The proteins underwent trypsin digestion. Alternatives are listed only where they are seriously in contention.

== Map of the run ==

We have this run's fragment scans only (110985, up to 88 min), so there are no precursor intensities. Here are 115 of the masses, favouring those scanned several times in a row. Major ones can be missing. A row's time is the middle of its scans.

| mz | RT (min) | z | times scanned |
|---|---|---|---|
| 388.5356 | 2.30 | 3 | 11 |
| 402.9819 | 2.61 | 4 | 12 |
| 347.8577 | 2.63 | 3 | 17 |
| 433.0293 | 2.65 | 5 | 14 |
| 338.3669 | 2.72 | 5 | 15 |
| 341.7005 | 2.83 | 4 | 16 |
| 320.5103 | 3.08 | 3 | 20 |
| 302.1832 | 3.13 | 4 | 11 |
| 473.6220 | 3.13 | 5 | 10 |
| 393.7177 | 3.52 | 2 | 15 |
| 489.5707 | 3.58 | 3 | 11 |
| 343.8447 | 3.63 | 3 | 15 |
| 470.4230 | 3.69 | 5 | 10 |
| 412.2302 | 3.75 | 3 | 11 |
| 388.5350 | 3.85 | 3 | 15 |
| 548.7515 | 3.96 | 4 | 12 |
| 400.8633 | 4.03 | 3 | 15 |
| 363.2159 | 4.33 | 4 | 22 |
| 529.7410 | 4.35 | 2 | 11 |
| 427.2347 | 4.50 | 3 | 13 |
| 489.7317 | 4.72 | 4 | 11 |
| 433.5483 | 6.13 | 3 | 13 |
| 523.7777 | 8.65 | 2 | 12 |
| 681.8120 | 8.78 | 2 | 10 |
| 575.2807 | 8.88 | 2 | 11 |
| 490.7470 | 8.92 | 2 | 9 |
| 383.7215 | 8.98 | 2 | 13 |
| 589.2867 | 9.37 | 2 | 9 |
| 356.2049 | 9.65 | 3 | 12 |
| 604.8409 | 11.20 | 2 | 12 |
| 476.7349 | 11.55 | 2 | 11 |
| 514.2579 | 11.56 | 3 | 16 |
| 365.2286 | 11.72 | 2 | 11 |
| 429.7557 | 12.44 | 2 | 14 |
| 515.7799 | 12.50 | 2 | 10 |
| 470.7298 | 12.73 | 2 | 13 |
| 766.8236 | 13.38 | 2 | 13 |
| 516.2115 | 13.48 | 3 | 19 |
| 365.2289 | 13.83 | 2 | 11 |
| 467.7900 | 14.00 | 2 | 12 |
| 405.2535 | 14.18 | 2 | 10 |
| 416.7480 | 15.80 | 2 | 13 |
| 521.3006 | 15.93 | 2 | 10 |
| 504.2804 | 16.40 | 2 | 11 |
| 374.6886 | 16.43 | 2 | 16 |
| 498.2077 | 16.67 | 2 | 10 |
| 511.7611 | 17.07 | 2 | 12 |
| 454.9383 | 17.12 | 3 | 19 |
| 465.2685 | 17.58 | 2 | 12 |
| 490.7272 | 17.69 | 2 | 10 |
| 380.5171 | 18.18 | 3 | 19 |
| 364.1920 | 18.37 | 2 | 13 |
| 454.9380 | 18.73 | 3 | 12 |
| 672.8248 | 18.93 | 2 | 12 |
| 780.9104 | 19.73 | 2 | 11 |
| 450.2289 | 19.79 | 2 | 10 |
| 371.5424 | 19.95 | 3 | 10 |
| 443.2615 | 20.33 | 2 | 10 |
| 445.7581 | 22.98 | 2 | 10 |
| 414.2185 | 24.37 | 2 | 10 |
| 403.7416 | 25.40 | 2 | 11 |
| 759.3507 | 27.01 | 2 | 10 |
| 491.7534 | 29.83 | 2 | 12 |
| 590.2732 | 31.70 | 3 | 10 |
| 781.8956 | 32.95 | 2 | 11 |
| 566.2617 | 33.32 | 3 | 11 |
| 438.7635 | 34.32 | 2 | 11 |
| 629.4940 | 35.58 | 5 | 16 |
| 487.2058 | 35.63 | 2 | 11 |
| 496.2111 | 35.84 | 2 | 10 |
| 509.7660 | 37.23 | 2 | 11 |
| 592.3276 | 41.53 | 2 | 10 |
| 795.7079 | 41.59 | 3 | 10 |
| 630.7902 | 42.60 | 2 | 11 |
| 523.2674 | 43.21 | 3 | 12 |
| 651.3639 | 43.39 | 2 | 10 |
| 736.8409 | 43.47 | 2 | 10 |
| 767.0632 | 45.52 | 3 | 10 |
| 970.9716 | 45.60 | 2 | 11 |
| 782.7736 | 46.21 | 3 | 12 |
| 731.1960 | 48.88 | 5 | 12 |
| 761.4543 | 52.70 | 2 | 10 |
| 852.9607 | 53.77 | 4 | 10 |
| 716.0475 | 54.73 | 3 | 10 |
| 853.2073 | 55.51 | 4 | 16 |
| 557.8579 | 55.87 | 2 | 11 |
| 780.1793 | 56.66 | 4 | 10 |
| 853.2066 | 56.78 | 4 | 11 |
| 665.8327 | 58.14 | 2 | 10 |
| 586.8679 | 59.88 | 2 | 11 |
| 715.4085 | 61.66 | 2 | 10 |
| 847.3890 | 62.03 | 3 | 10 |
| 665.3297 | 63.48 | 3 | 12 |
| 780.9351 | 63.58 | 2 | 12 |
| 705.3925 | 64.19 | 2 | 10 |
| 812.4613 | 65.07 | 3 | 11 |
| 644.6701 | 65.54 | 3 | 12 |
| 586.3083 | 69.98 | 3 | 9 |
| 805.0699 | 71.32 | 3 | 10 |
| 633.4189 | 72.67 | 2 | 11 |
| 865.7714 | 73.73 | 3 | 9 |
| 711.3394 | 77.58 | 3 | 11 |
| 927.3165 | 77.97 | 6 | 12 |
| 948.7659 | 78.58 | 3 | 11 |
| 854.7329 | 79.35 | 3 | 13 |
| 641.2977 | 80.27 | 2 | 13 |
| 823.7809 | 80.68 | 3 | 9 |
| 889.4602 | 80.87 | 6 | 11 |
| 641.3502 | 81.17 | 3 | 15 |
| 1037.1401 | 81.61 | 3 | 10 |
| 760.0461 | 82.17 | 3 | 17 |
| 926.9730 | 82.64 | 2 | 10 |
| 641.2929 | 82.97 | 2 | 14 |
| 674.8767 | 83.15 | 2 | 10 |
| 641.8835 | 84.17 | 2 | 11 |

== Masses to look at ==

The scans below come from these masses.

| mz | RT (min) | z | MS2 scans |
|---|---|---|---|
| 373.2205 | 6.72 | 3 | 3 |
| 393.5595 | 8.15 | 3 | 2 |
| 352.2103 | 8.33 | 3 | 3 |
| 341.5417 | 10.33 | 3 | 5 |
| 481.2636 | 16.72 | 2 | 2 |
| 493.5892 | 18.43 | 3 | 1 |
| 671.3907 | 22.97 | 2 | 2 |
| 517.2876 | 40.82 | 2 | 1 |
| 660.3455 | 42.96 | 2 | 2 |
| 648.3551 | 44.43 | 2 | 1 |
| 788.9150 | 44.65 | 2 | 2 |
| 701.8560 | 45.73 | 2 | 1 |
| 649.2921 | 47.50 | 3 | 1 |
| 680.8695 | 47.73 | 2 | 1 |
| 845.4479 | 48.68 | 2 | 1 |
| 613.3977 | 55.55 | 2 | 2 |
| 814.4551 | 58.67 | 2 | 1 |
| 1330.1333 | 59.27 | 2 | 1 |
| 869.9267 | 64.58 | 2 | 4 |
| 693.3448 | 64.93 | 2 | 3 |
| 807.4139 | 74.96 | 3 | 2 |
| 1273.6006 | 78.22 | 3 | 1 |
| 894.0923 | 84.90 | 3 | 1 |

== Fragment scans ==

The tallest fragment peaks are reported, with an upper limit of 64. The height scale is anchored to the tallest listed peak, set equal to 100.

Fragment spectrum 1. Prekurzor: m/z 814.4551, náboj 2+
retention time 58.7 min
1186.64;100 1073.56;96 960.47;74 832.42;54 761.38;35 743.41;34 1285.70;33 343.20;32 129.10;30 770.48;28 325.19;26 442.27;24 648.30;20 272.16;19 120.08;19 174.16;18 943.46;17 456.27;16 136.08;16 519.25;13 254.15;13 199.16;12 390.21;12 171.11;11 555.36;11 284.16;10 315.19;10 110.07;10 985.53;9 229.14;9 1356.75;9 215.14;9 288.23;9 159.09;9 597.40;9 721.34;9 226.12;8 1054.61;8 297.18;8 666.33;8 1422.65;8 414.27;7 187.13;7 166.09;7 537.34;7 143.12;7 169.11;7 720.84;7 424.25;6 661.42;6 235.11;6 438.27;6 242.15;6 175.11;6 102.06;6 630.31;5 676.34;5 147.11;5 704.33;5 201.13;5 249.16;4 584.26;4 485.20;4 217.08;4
Peak annotations:
| m/z | ion |
|---|---|
| 390.21 | y4 |
| 519.25 | y5 +E |
| 648.30 | y6 +E |
| 761.38 | y7 +L |
| 832.42 | y8 +A |
| 960.47 | y9 +Q |
| 1073.56 | y10 +L |
| 1186.64 | y11 +I |
| 1285.70 | y12 +V |
| 1356.75 | y13 +A |
| 171.11 | b2 +VA |
| 272.16 | b3 +T |
| 343.20 | b4 +A |
| 442.27 | b5 +V |
| 943.46 | y9-NH3 |
| 254.15 | b3-H2O |
| 325.19 | b4-H2O |
| 424.25 | b5-H2O |
| 537.34 | b6-H2O |
| 143.12 | a2 |
| 414.27 | a5 |
| 242.15 | LQ internal |
Candidate peptides:
* VATAVILQALEEGSAR (confidence 0.99)

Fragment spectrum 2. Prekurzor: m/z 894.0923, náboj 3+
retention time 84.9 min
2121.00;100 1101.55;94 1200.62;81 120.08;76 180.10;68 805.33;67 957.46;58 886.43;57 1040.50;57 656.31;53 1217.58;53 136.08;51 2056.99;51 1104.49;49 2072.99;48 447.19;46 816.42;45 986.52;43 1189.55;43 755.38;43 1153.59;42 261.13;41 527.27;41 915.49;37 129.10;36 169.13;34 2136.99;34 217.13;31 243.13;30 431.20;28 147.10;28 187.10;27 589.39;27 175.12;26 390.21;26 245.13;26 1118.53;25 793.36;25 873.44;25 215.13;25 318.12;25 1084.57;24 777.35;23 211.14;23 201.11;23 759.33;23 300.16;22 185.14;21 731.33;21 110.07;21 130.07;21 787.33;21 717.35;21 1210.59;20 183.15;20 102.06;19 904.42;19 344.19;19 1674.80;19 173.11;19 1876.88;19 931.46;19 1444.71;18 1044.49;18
Peak annotations:
| m/z | ion |
|---|---|
| 175.12 | y1 +R |
| 390.21 | y4 +GAS |
| 527.27 | y5 +H |
| 656.31 | y6 +E |
| 755.38 | y7 +V |
| 886.43 | y8 +M |
| 957.46 | y9 +A |
| 1104.49 | y10 +M[Oxidation] |
| 1217.58 | y11 +I |
| 1444.71 | y13 +NI |
| 1674.80 | y15 +TE |
| 1876.88 | y17 +MA |
| 2121.00 | y19 +PF |
| 1210.59 | y22^2+ +GEL |
| 447.19 | b4 |
| 2056.99 | y19-CH4SO |
| 2136.99 | b19-NH3 |
| 300.16 | GEL internal |
| 431.20 | AMVE internal |
| 102.06 | imm. E |
| 110.07 | imm. H |
| 120.08 | imm. F |
Candidate peptides:
* IM[Oxidation]GELPFMATENIIM[Oxidation]AMVEHGASR (confidence 0.90)
* IMGELPFM[Oxidation]ATENIIM[Oxidation]AMVEHGASR (confidence 0.10)

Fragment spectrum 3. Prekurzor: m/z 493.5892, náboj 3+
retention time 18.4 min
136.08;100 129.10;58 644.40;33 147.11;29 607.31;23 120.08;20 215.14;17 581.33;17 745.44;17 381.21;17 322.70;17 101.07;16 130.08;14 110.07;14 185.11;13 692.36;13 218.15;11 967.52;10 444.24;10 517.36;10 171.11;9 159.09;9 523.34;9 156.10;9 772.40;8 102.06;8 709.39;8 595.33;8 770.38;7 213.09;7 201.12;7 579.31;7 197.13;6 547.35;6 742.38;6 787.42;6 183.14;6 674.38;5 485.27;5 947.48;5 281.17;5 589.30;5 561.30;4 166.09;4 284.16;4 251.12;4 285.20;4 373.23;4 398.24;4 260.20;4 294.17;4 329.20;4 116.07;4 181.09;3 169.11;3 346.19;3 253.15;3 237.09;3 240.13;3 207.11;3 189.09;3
Peak annotations:
| m/z | ion |
|---|---|
| 218.15 | y2 +AK |
| 381.21 | y3 +Y |
| 581.33 | y5 +SI |
| 709.39 | y6 +Q |
| 444.24 | b4 |
| 607.31 | b5 +Y |
| 770.38 | b6 +Y |
| 201.12 | y2-NH3 |
| 692.36 | y6-NH3 |
| 346.19 | y6-H2O^2+ |
| 589.30 | b5-H2O |
| 579.31 | a5 |
| 136.08 | imm. Y |
Candidate peptides:
* KVTDYYQSIYAK (confidence 0.99)

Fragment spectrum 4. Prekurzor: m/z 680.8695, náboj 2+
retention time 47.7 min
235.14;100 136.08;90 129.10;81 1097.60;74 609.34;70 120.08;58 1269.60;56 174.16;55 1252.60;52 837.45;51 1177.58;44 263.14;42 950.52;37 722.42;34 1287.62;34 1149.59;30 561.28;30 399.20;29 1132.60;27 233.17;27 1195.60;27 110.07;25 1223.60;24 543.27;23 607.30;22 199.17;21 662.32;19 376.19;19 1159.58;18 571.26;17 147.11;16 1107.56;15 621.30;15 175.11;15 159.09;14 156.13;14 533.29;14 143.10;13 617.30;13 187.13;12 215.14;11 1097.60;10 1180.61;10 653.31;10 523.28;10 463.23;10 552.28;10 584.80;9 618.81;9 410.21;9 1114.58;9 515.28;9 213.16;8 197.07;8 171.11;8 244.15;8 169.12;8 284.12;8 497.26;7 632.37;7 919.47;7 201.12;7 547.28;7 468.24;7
Peak annotations:
| m/z | ion |
|---|---|
| 147.11 | y1 +K |
| 399.20 | y3 +HD |
| 609.34 | y5 +PL |
| 722.42 | y6 +L |
| 837.45 | y7 +D |
| 950.52 | y8 +L |
| 1097.60 | y9 +F |
| 263.14 | b2 +YV |
| 410.21 | b3 +F |
| 129.10 | y1-H2O |
| 1195.60 | b10-H2O |
| 235.14 | a2 |
| 376.19 | FLD internal |
| 463.23 | PLHD internal |
| 110.07 | imm. H |
| 120.08 | imm. F |
| 136.08 | imm. Y |
Candidate peptides:
* YVFLDLPLHDK with an M+1 precursor (confidence 0.99)

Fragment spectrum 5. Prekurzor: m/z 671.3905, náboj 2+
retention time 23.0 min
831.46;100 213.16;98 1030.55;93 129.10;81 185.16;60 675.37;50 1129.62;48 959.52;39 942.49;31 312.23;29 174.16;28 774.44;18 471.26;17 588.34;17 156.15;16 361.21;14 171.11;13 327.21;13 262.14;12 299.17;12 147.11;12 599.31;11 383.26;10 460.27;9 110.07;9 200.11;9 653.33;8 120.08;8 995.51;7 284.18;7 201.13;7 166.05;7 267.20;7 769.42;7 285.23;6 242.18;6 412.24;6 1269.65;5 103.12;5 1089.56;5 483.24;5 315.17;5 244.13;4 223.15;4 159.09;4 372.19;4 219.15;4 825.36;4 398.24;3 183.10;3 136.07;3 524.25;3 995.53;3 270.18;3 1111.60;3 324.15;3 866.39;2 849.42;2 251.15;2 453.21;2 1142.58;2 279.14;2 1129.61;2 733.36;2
Peak annotations:
| m/z | ion |
|---|---|
| 262.14 | y2 +DK |
| 361.21 | y3 +V |
| 460.27 | y4 +V |
| 588.34 | y6 +GA |
| 675.37 | y7 +S |
| 774.44 | y8 +V |
| 831.46 | y9 +G |
| 959.52 | y10 +Q |
| 1030.55 | y11 +A |
| 1129.62 | y12 +V |
| 213.16 | b2 +VL |
| 312.23 | b3 +V |
| 383.26 | b4 +A |
| 129.10 | y1-H2O |
| 244.13 | y2-H2O |
| 942.49 | y10-NH3 |
| 471.26 | y10-H2O^2+ |
| 185.16 | a2 |
| 171.11 | VA internal |
| 270.18 | AVV internal |
| 299.17 | VAQ internal |
| 315.17 | VSGA internal |
| 372.19 | QGVS internal |
Candidate peptides:
* VLVAQGVSGAVVDK (confidence 0.99)

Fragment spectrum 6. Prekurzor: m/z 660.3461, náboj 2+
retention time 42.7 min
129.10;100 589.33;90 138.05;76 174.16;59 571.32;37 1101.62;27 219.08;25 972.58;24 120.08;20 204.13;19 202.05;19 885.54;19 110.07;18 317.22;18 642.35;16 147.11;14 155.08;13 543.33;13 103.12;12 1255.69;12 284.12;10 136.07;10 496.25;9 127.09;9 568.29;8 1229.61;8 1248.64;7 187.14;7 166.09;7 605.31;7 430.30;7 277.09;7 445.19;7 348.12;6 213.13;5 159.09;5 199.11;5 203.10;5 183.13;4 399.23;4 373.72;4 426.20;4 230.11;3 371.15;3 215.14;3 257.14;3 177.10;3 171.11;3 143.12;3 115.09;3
Peak annotations:
| m/z | ion |
|---|---|
| 147.11 | y1 +K |
| 204.13 | y2 +G |
| 317.22 | y3 +L |
| 430.30 | y4 +I |
| 885.54 | y9 |
| 972.58 | y10 +S |
| 1101.62 | y11 +E |
| 219.08 | b2 +AM[Oxidation] |
| 348.12 | b3 +E |
| 129.10 | y1-H2O |
| 155.08 | b2-CH4SO |
| 284.12 | b3-CH4SO |
| 371.15 | b4-CH4SO |
| 399.23 | AVDL internal |
Candidate peptides:
* AM[Oxidation]ESGAVDLILGK (confidence 0.99)

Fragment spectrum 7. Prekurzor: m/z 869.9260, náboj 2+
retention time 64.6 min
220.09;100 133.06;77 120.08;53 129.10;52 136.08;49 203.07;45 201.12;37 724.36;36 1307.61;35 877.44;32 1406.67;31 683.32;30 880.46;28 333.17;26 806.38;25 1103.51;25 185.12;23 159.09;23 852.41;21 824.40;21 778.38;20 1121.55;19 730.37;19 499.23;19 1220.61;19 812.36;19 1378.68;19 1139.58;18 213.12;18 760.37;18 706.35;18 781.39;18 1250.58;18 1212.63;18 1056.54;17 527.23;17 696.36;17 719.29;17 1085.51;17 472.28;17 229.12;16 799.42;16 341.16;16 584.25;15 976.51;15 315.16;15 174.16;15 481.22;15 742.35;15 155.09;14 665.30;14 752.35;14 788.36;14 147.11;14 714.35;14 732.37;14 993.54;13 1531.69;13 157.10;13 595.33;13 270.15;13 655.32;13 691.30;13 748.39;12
Peak annotations:
| m/z | ion |
|---|---|
| 133.06 | y1 +N |
| 220.09 | y2 +S |
| 333.17 | y3 +L |
| 1056.54 | y9 |
| 1212.63 | y11 +GV |
| 748.39 | y13^2+ +PW |
| 527.23 | b5 |
| 584.25 | b6 +G |
| 683.32 | b7 +V |
| 812.36 | b8 +E |
| 1103.51 | b10 +KY |
| 1250.58 | b11 +F |
| 1307.61 | b12 +G |
| 1406.67 | b13 +V |
| 203.07 | y2-NH3 |
| 315.16 | y3-H2O |
| 781.39 | y7-H2O |
| 665.30 | b7-H2O |
| 1085.51 | b10-H2O |
| 499.23 | a5 |
| 655.32 | a7 |
| 1378.68 | a13 |
| 157.10 | GV internal |
| 201.12 | LS internal |
| 229.12 | VE internal |
| 120.08 | imm. F |
| 136.08 | imm. Y |
| 159.09 | imm. W |
Candidate peptides:
* ADGPWGVEKYFGVLSN (confidence 0.99)

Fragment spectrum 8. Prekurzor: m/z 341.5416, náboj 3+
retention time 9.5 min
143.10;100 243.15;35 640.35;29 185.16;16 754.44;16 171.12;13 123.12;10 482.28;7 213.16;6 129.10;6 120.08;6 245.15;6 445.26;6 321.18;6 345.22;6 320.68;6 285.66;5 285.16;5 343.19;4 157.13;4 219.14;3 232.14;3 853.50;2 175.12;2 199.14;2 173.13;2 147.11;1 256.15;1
Peak annotations:
| m/z | ion |
|---|---|
| 175.12 | y1 +R |
| 232.14 | y2 +G |
| 345.22 | y3 +L |
| 482.28 | y4 +H |
| 285.16 | y5^2+ +S |
| 640.35 | y6 +A |
| 320.68 | y6^2+ |
Candidate peptides:
* AVVLASHLGR (confidence 0.99)

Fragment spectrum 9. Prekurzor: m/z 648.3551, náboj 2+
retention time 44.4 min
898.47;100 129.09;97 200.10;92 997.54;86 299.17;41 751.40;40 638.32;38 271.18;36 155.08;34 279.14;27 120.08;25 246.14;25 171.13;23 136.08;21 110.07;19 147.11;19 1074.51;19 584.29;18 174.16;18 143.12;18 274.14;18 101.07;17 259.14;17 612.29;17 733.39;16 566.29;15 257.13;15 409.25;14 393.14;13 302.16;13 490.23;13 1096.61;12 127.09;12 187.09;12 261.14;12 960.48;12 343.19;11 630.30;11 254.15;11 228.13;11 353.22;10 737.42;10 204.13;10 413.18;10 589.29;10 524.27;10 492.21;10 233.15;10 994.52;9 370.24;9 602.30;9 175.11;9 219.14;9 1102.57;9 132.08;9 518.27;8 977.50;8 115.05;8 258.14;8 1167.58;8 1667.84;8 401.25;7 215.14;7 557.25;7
Peak annotations:
| m/z | ion |
|---|---|
| 147.11 | y1 +K |
| 409.25 | y3 +YV |
| 524.27 | y4 +D |
| 751.40 | y6 +IN |
| 898.47 | y7 +F |
| 997.54 | y8 +V |
| 1096.61 | y9 +V |
| 200.10 | b3 +GAA |
| 299.17 | b4 +V |
| 733.39 | y6-H2O |
| 101.07 | a2 |
| 271.18 | a4 |
| 228.13 | IN internal |
| 393.14 | NDY internal |
| 490.23 | FIND internal |
| 120.08 | imm. F |
| 136.08 | imm. Y |
Candidate peptides:
* GAAVVFINDYVK (confidence 0.99)

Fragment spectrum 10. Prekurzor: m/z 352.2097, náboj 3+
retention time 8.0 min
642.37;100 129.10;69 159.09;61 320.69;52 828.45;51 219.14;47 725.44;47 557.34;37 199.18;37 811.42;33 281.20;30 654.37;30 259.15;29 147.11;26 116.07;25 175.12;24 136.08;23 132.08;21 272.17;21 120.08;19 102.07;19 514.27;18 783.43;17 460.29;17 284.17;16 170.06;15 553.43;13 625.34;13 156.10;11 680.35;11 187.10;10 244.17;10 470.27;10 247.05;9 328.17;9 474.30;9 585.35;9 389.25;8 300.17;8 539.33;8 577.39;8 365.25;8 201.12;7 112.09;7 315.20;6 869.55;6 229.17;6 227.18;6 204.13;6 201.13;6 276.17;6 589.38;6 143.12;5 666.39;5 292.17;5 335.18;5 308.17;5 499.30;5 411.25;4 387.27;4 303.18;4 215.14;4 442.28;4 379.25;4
Peak annotations:
| m/z | ion |
|---|---|
| 147.11 | y1 +K |
| 315.20 | y3 +PA |
| 585.35 | y5 +NR |
| 642.37 | y6 +G |
| 828.45 | y7 +W |
| 227.18 | b2 +IL |
| 470.27 | b4 +WG |
| 625.34 | y6-NH3 |
| 811.42 | y7-NH3 |
| 199.18 | a2 |
| 442.28 | a4 |
| 328.17 | GNR internal |
| 112.09 | imm. R-NH3 |
| 159.09 | imm. W |
Candidate peptides:
* ILWGNRPAK (confidence 0.99)

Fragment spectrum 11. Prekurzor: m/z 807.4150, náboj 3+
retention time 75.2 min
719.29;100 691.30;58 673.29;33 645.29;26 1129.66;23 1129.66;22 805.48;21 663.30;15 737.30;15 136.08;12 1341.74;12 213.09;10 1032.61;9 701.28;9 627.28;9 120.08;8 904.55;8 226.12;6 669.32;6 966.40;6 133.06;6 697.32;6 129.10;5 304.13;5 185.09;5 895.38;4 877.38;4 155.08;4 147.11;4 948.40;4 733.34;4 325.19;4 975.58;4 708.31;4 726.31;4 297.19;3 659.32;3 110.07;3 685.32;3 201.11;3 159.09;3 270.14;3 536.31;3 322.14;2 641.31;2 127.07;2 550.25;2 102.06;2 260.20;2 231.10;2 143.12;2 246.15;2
Peak annotations:
| m/z | ion |
|---|---|
| 147.11 | y1 +K |
| 260.20 | y2 +L |
| 536.31 | y4 +EF |
| 805.48 | y7 +GLV |
| 904.55 | y8 +V |
| 975.58 | y9 +A |
| 1032.61 | y10 +G |
| 1129.66 | y11 +P |
| 1341.74 | y13 +PD |
| 322.14 | b3 +ASY |
| 550.25 | b5 +VE |
| 895.38 | b8 +DTE |
| 966.40 | b9 +A |
| 129.10 | y1-H2O |
| 304.13 | b3-H2O |
| 948.40 | b9-H2O |
| 226.12 | PGA internal |
| 325.19 | PGAV internal |
| 102.06 | imm. E |
| 120.08 | imm. F |
| 136.08 | imm. Y |
Candidate peptides:
* ASYVEDTEAIPDPGAVGLVEFLK (confidence 0.99)

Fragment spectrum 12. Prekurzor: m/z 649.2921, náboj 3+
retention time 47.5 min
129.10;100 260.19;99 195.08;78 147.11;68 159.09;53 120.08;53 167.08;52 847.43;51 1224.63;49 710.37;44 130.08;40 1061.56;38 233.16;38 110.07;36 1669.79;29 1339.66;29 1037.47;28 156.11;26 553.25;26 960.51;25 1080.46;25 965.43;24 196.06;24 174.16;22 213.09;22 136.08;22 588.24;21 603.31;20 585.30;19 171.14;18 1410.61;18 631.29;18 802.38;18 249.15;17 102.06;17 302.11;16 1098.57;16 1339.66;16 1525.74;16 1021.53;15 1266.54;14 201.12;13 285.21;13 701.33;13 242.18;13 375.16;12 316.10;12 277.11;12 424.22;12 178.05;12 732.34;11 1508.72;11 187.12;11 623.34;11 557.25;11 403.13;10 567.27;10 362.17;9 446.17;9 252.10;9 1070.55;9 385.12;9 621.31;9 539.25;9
Peak annotations:
| m/z | ion |
|---|---|
| 147.11 | y1 +K |
| 623.34 | y5 |
| 710.37 | y6 +S |
| 847.43 | y7 +H |
| 424.22 | y7^2+ |
| 960.51 | y8 +L |
| 1061.56 | y9 +T |
| 1224.63 | y10 +Y |
| 1339.66 | y11 +D |
| 1525.74 | y12 +W |
| 1669.79 | y14 +GS |
| 129.10 | y1-H2O |
| 1508.72 | y12-NH3 |
| 316.10 | b3-H2O |
| 403.13 | b4-H2O |
| 102.06 | a1 |
| 446.17 | GSWD internal |
| 110.07 | imm. H |
| 120.08 | imm. F |
| 136.08 | imm. Y |
| 159.09 | imm. W |
Candidate peptides:
* EM[Oxidation]GSWDYTLHSFTDIK (confidence 0.99)

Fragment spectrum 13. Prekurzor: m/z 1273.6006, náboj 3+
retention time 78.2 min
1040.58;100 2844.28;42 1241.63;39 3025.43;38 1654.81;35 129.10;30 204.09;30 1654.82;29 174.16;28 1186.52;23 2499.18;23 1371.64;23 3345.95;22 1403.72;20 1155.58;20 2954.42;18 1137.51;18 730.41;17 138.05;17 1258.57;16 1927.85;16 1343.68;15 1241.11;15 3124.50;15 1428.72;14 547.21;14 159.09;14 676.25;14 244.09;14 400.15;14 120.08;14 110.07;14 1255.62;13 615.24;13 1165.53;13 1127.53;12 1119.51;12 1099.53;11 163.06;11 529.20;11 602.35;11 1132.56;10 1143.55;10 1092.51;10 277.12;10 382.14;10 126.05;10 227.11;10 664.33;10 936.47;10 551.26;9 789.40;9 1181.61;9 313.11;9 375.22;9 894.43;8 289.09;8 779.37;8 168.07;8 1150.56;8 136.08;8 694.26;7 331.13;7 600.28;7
Peak annotations:
| m/z | ion |
|---|---|
| 375.22 | y3 +VEK |
| 602.35 | y5 +NL |
| 730.41 | y6 +Q |
| 1040.58 | y9 +PNV |
| 1155.58 | y10 +D |
| 1428.72 | y12 +WS |
| 779.37 | y13^2+ +E |
| 1654.81 | y14 +P |
| 1127.53 | y19^2+ |
| 2954.42 | y25 |
| 3025.43 | y26 +A |
| 3124.50 | y27 +V |
| 244.09 | b2 +EN |
| 331.13 | b3 +S |
| 694.26 | b6 +SFE |
| 129.10 | y1-H2O |
| 313.11 | b3-H2O |
| 400.15 | b4-H2O |
| 547.21 | b5-H2O |
| 676.25 | b6-H2O |
| 1186.52 | b21-H2O^2+ |
| 615.24 | PEWSD internal |
| 110.07 | imm. H |
| 120.08 | imm. F |
Candidate peptides:
* ENSSFEVANSAEWISHFDIPEWSDPNVQNLVEK with an M+1 precursor (confidence 0.90)

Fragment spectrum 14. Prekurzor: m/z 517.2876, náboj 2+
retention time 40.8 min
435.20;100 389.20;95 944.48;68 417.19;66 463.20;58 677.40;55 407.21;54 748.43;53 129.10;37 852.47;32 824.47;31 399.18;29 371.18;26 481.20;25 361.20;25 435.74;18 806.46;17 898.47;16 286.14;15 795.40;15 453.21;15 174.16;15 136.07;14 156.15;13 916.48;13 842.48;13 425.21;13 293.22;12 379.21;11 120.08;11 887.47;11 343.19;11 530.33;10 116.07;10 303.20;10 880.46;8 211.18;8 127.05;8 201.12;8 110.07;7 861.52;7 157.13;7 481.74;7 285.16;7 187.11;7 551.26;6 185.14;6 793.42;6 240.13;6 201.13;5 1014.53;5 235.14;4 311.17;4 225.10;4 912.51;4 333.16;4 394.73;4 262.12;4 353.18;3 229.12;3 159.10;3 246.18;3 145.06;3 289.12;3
Peak annotations:
| m/z | ion |
|---|---|
| 246.18 | y2 +VK |
| 303.20 | y3 +G |
| 530.33 | y5 +NL |
| 677.40 | y6 +F |
| 748.43 | y7 +A |
| 861.52 | y8 +L |
| 286.14 | b3 +GDL |
| 129.10 | y1-H2O |
| 145.06 | a2 |
| 120.08 | imm. F |
Candidate peptides:
* GDLAFNLGVK (confidence 0.99)

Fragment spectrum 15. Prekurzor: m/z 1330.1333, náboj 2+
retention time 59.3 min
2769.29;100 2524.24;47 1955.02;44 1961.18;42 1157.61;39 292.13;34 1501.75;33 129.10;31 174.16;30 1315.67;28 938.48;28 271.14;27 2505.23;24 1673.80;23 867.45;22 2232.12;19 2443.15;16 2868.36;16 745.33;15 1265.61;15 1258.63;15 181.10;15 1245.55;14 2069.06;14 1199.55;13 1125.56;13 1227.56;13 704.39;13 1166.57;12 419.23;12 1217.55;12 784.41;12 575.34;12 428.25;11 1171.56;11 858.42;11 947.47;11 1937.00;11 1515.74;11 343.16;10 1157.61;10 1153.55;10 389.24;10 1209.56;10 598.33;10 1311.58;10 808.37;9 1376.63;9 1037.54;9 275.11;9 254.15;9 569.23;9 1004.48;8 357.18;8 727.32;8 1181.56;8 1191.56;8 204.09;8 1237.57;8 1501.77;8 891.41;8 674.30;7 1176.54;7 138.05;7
Peak annotations:
| m/z | ion |
|---|---|
| 389.24 | y3 +LEK |
| 575.34 | y5 +SV |
| 704.39 | y6 +E |
| 867.45 | y7 +Y |
| 938.48 | y8 +A |
| 1037.54 | y9 +V |
| 1166.57 | y10 +E |
| 1515.74 | y13 +DFS |
| 1673.80 | y15 +GT |
| 357.18 | b4 |
| 745.33 | b8 |
| 858.42 | b9 +I |
| 129.10 | y1-H2O |
| 1171.56 | y22-H2O^2+ |
| 727.32 | b8-H2O |
Candidate peptides:
* ALN[Deamidated]GVSSDIQGTDFSEVAYESVLEK (confidence 0.90)

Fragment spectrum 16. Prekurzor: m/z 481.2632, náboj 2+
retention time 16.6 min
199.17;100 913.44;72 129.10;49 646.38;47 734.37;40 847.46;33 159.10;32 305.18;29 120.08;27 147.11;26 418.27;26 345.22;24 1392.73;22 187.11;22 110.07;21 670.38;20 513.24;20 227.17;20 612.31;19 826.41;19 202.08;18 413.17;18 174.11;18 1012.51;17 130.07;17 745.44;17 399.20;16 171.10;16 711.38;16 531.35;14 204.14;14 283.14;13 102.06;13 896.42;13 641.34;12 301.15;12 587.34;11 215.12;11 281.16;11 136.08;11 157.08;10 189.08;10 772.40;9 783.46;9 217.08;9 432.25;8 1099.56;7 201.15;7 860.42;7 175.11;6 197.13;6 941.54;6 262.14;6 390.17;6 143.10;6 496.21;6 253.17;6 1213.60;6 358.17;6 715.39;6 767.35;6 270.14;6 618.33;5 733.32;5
Peak annotations:
| m/z | ion |
|---|---|
| 204.14 | y2 +GK |
| 305.18 | y3 +T |
| 418.27 | y4 +I |
| 531.35 | y5 +I |
| 646.38 | y6 +D |
| 745.44 | y7 +V |
| 217.08 | b2 +ES |
| 187.11 | y2-NH3 |
| 413.17 | b4-H2O |
| 102.06 | a1 |
Candidate peptides:
* ESVDIITGK (confidence 0.99)
Likely interfering peptide: LINSVSDVVNHDK/3 at m/z 480.59, with b2 227.17, y2 262.14, y3 399.20, y4 513.24, y5 612.31, y6 711.38, y7 826.41, y8 913.44, y9 1012.51

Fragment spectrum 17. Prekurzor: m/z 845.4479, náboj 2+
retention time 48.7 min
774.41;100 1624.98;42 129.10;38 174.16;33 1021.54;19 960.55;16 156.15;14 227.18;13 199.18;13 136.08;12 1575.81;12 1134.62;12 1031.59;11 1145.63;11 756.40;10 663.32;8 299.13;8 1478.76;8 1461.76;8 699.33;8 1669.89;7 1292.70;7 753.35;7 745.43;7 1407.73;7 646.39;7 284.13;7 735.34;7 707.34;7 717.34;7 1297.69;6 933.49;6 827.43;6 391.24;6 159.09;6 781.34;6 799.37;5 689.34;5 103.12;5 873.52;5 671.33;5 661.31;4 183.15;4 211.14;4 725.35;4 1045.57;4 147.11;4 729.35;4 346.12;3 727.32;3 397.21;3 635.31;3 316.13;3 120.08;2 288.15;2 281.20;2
Peak annotations:
| m/z | ion |
|---|---|
| 646.39 | y6 |
| 873.52 | y8 +QV |
| 960.55 | y9 +S |
| 1031.59 | y10 +A |
| 1145.63 | y11 +N |
| 1292.70 | y12 +F |
| 1407.73 | y13 +D |
| 1478.76 | y14 +A |
| 1575.81 | y15 +P |
| 211.14 | b2 +LP |
| 397.21 | b4 +AD |
| 729.35 | b7 +FNA |
| 799.37 | b8-NH3 |
| 120.08 | imm. F |
Candidate peptides:
* LPADFNASQVTGSLIR with an M+1 precursor (confidence 0.90)

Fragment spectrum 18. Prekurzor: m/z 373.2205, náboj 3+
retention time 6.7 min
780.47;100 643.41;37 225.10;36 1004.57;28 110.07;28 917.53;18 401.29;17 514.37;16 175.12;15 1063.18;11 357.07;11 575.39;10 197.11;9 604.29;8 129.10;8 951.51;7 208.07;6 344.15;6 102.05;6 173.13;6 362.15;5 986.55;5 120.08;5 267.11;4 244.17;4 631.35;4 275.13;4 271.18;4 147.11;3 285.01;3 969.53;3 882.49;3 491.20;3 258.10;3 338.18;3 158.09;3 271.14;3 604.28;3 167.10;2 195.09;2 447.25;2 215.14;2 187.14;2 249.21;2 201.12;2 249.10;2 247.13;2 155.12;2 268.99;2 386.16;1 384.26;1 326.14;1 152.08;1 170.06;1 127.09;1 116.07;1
Peak annotations:
| m/z | ion |
|---|---|
| 175.12 | y1 +R |
| 401.29 | y3 +LL |
| 514.37 | y4 +I |
| 643.41 | y5 +E |
| 780.47 | y6 +H |
| 917.53 | y7 +H |
| 1004.57 | y8 +S |
| 201.12 | b2 +LS |
| 338.18 | b3 +H |
| 604.29 | b5 +HE |
| 158.09 | y1-NH3 |
| 271.18 | y2-NH3 |
| 384.26 | y3-NH3 |
| 986.55 | y8-H2O |
| 173.13 | a2 |
| 225.10 | SH internal |
| 247.13 | HH-CO internal |
| 249.10 | HE-H2O internal |
| 267.11 | HE internal |
| 275.13 | HH internal |
| 491.20 | SHHE internal |
| 102.05 | imm. E |
| 110.07 | imm. H |
Candidate peptides:
* LSHHEILLR (confidence 0.99)

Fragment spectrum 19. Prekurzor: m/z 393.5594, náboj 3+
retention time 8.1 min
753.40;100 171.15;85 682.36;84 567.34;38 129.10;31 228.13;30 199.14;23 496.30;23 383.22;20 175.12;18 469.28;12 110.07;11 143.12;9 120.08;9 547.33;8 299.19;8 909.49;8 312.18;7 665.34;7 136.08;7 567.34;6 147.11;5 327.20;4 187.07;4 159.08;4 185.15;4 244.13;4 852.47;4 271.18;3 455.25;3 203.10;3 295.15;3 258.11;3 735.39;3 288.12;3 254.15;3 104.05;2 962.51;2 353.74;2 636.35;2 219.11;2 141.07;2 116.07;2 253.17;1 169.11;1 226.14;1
Peak annotations:
| m/z | ion |
|---|---|
| 175.12 | y1 +R |
| 312.18 | y2 +H |
| 383.22 | y3 +A |
| 496.30 | y4 +L |
| 567.34 | y5 +A |
| 682.36 | y6 +N[Deamidated] |
| 753.40 | y7 +A |
| 852.47 | y8 +V |
| 909.49 | y9 +G |
| 455.25 | y9^2+ |
| 199.14 | b2 +VV |
| 327.20 | b4 +AG |
| 295.15 | y2-NH3 |
| 665.34 | y6-NH3 |
| 187.07 | AN[Deamidated] internal |
| 228.13 | VAG internal |
| 258.11 | AN[Deamidated]A internal |
| 110.07 | imm. H |
Candidate peptides:
* VVAGVAN[Deamidated]ALAHR (confidence 0.99)

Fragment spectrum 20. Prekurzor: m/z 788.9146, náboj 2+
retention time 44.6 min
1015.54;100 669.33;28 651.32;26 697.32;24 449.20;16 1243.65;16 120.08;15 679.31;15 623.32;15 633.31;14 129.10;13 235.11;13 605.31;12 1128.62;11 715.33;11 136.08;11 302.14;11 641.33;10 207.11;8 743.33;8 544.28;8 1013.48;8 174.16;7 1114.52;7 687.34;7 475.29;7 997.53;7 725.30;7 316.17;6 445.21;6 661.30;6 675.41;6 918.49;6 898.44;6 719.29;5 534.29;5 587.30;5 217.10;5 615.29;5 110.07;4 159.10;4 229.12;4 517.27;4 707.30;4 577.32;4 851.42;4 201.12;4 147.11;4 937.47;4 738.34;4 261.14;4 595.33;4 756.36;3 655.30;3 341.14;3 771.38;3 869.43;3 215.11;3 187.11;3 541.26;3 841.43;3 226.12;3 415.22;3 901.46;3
Peak annotations:
| m/z | ion |
|---|---|
| 475.29 | y4 |
| 675.41 | y6 +TV |
| 918.49 | y8 +QD |
| 1015.54 | y9 +P |
| 1128.62 | y10 +L |
| 1243.65 | y11 +D |
| 235.11 | b2 +FS |
| 449.20 | b4 +VD |
| 129.10 | y1-H2O |
| 901.46 | y8-NH3 |
| 997.53 | y9-H2O |
| 217.10 | b2-H2O |
| 316.17 | b3-H2O |
| 544.28 | b5-H2O |
| 641.33 | b6-H2O |
| 207.11 | a2 |
| 201.12 | TV internal |
| 226.12 | PQ internal |
| 229.12 | DL internal |
| 302.14 | SVD internal |
| 341.14 | PQD internal |
| 415.22 | SVDL internal |
| 541.26 | PQDTV internal |
| 120.08 | imm. F |
Candidate peptides:
* FSVDLPQDTVNTLK (confidence 0.99)

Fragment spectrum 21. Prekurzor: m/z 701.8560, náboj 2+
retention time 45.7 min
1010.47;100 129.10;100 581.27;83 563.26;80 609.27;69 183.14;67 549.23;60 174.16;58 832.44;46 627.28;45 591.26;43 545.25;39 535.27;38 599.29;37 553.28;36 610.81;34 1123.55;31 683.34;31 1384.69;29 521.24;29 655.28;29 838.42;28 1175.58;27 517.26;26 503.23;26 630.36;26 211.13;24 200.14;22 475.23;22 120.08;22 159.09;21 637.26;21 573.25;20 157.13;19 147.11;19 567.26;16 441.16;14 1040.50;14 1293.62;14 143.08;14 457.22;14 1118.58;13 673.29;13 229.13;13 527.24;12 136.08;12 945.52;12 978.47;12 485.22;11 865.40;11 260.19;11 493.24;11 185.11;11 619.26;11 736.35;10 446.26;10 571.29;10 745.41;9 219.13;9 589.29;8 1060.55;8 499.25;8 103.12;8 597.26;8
Peak annotations:
| m/z | ion |
|---|---|
| 147.11 | y1 +K |
| 260.19 | y2 +L |
| 446.26 | y4 +GE |
| 745.41 | y7 +DAL |
| 832.44 | y8 +S |
| 945.52 | y9 +I |
| 1060.55 | y10 +D |
| 1175.58 | y11 +D |
| 129.10 | y1-H2O |
| 441.16 | b4-NH3 |
| 200.14 | a2 |
Candidate peptides:
* QVDDISDALGELK (confidence 0.90)

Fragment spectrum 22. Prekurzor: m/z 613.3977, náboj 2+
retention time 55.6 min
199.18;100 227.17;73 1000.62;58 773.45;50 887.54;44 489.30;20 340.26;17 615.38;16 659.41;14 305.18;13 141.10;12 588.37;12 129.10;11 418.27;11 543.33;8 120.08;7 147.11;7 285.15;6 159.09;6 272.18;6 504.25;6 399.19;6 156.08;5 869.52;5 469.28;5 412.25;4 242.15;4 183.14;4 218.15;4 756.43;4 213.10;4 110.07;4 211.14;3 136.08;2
Peak annotations:
| m/z | ion |
|---|---|
| 147.11 | y1 +K |
| 218.15 | y2 +A |
| 305.18 | y3 +S |
| 418.27 | y4 +L |
| 489.30 | y5 +A |
| 588.37 | y6 +V |
| 659.41 | y7 +A |
| 773.45 | y8 +N |
| 227.17 | b2 +LI |
| 340.26 | b3 +L |
| 129.10 | y1-H2O |
| 756.43 | y8-NH3 |
| 869.52 | y9-NH3 |
| 199.18 | a2 |
| 242.15 | AVA internal |
| 285.15 | NAV internal |
| 412.25 | LLNA internal |
Candidate peptides:
* LILLNAVALSAK (confidence 0.99)

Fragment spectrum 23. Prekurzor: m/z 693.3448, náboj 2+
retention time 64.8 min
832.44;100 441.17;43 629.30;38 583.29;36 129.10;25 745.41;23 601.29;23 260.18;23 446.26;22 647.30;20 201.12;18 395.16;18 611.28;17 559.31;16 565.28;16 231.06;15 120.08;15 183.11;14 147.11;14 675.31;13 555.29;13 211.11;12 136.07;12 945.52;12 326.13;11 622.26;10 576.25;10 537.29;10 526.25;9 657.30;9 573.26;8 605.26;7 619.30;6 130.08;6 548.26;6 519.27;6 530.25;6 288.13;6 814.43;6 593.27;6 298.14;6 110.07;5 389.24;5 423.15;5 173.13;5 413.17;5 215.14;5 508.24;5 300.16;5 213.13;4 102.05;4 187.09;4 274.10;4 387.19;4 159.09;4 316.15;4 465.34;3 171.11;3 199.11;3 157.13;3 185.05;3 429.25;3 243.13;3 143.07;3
Against scan 21, this peptide measures about 17.02 Da lighter. Recurring here: scan 21's y1, y4, y7, y8 and y9.
Peak annotations:
| m/z | ion |
|---|---|
| 147.11 | y1 +K |
| 389.24 | y3 +EL |
| 446.26 | y4 +G |
| 745.41 | y7 +DAL |
| 832.44 | y8 +S |
| 945.52 | y9 +I |
| 211.11 | b2 +[Gln->pyro-Glu]-QV |
| 326.13 | b3 +D |
| 441.17 | b4 +D |
| 814.43 | y8-H2O |
| 423.15 | b4-H2O |
| 183.11 | a2 |
| 298.14 | a3 |
| 413.17 | a4 |
| 274.10 | SDA internal |
| 300.16 | DAL internal |
| 316.15 | DIS internal |
| 387.19 | ISDA internal |
| 102.05 | imm. E |
Candidate peptides:
* [Gln->pyro-Glu]-QVDDISDALGELK (confidence 0.99)

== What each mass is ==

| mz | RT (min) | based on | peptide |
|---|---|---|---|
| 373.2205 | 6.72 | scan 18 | LSHHEILLR |
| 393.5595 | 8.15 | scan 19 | VVAGVAN[Deamidated]ALAHR |
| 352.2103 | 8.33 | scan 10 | ILWGNRPAK |
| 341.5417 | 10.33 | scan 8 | AVVLASHLGR |
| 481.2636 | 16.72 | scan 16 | ESVDIITGK |
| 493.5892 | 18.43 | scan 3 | KVTDYYQSIYAK |
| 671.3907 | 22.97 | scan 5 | VLVAQGVSGAVVDK |
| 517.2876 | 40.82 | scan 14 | GDLAFNLGVK |
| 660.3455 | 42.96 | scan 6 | AM[Oxidation]ESGAVDLILGK |
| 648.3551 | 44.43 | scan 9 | GAAVVFINDYVK |
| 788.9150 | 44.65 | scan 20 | FSVDLPQDTVNTLK |
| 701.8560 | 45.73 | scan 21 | QVDDISDALGELK |
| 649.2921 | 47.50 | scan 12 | EM[Oxidation]GSWDYTLHSFTDIK |
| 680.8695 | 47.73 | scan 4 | YVFLDLPLHDK with an M+1 precursor |
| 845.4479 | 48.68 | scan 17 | LPADFNASQVTGSLIR with an M+1 precursor |
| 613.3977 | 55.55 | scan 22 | LILLNAVALSAK |
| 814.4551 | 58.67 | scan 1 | VATAVILQALEEGSAR |
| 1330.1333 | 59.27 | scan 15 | ALN[Deamidated]GVSSDIQGTDFSEVAYESVLEK |
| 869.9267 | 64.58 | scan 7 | ADGPWGVEKYFGVLSN |
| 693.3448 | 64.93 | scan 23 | [Gln->pyro-Glu]-QVDDISDALGELK |
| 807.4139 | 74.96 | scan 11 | ASYVEDTEAIPDPGAVGLVEFLK |
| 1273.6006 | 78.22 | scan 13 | ENSSFEVANSAEWISHFDIPEWSDPNVQNLVEK with an M+1 precursor |
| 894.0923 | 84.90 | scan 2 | IM[Oxidation]GELPFMATENIIM[Oxidation]AMVEHGASR (site uncertain) |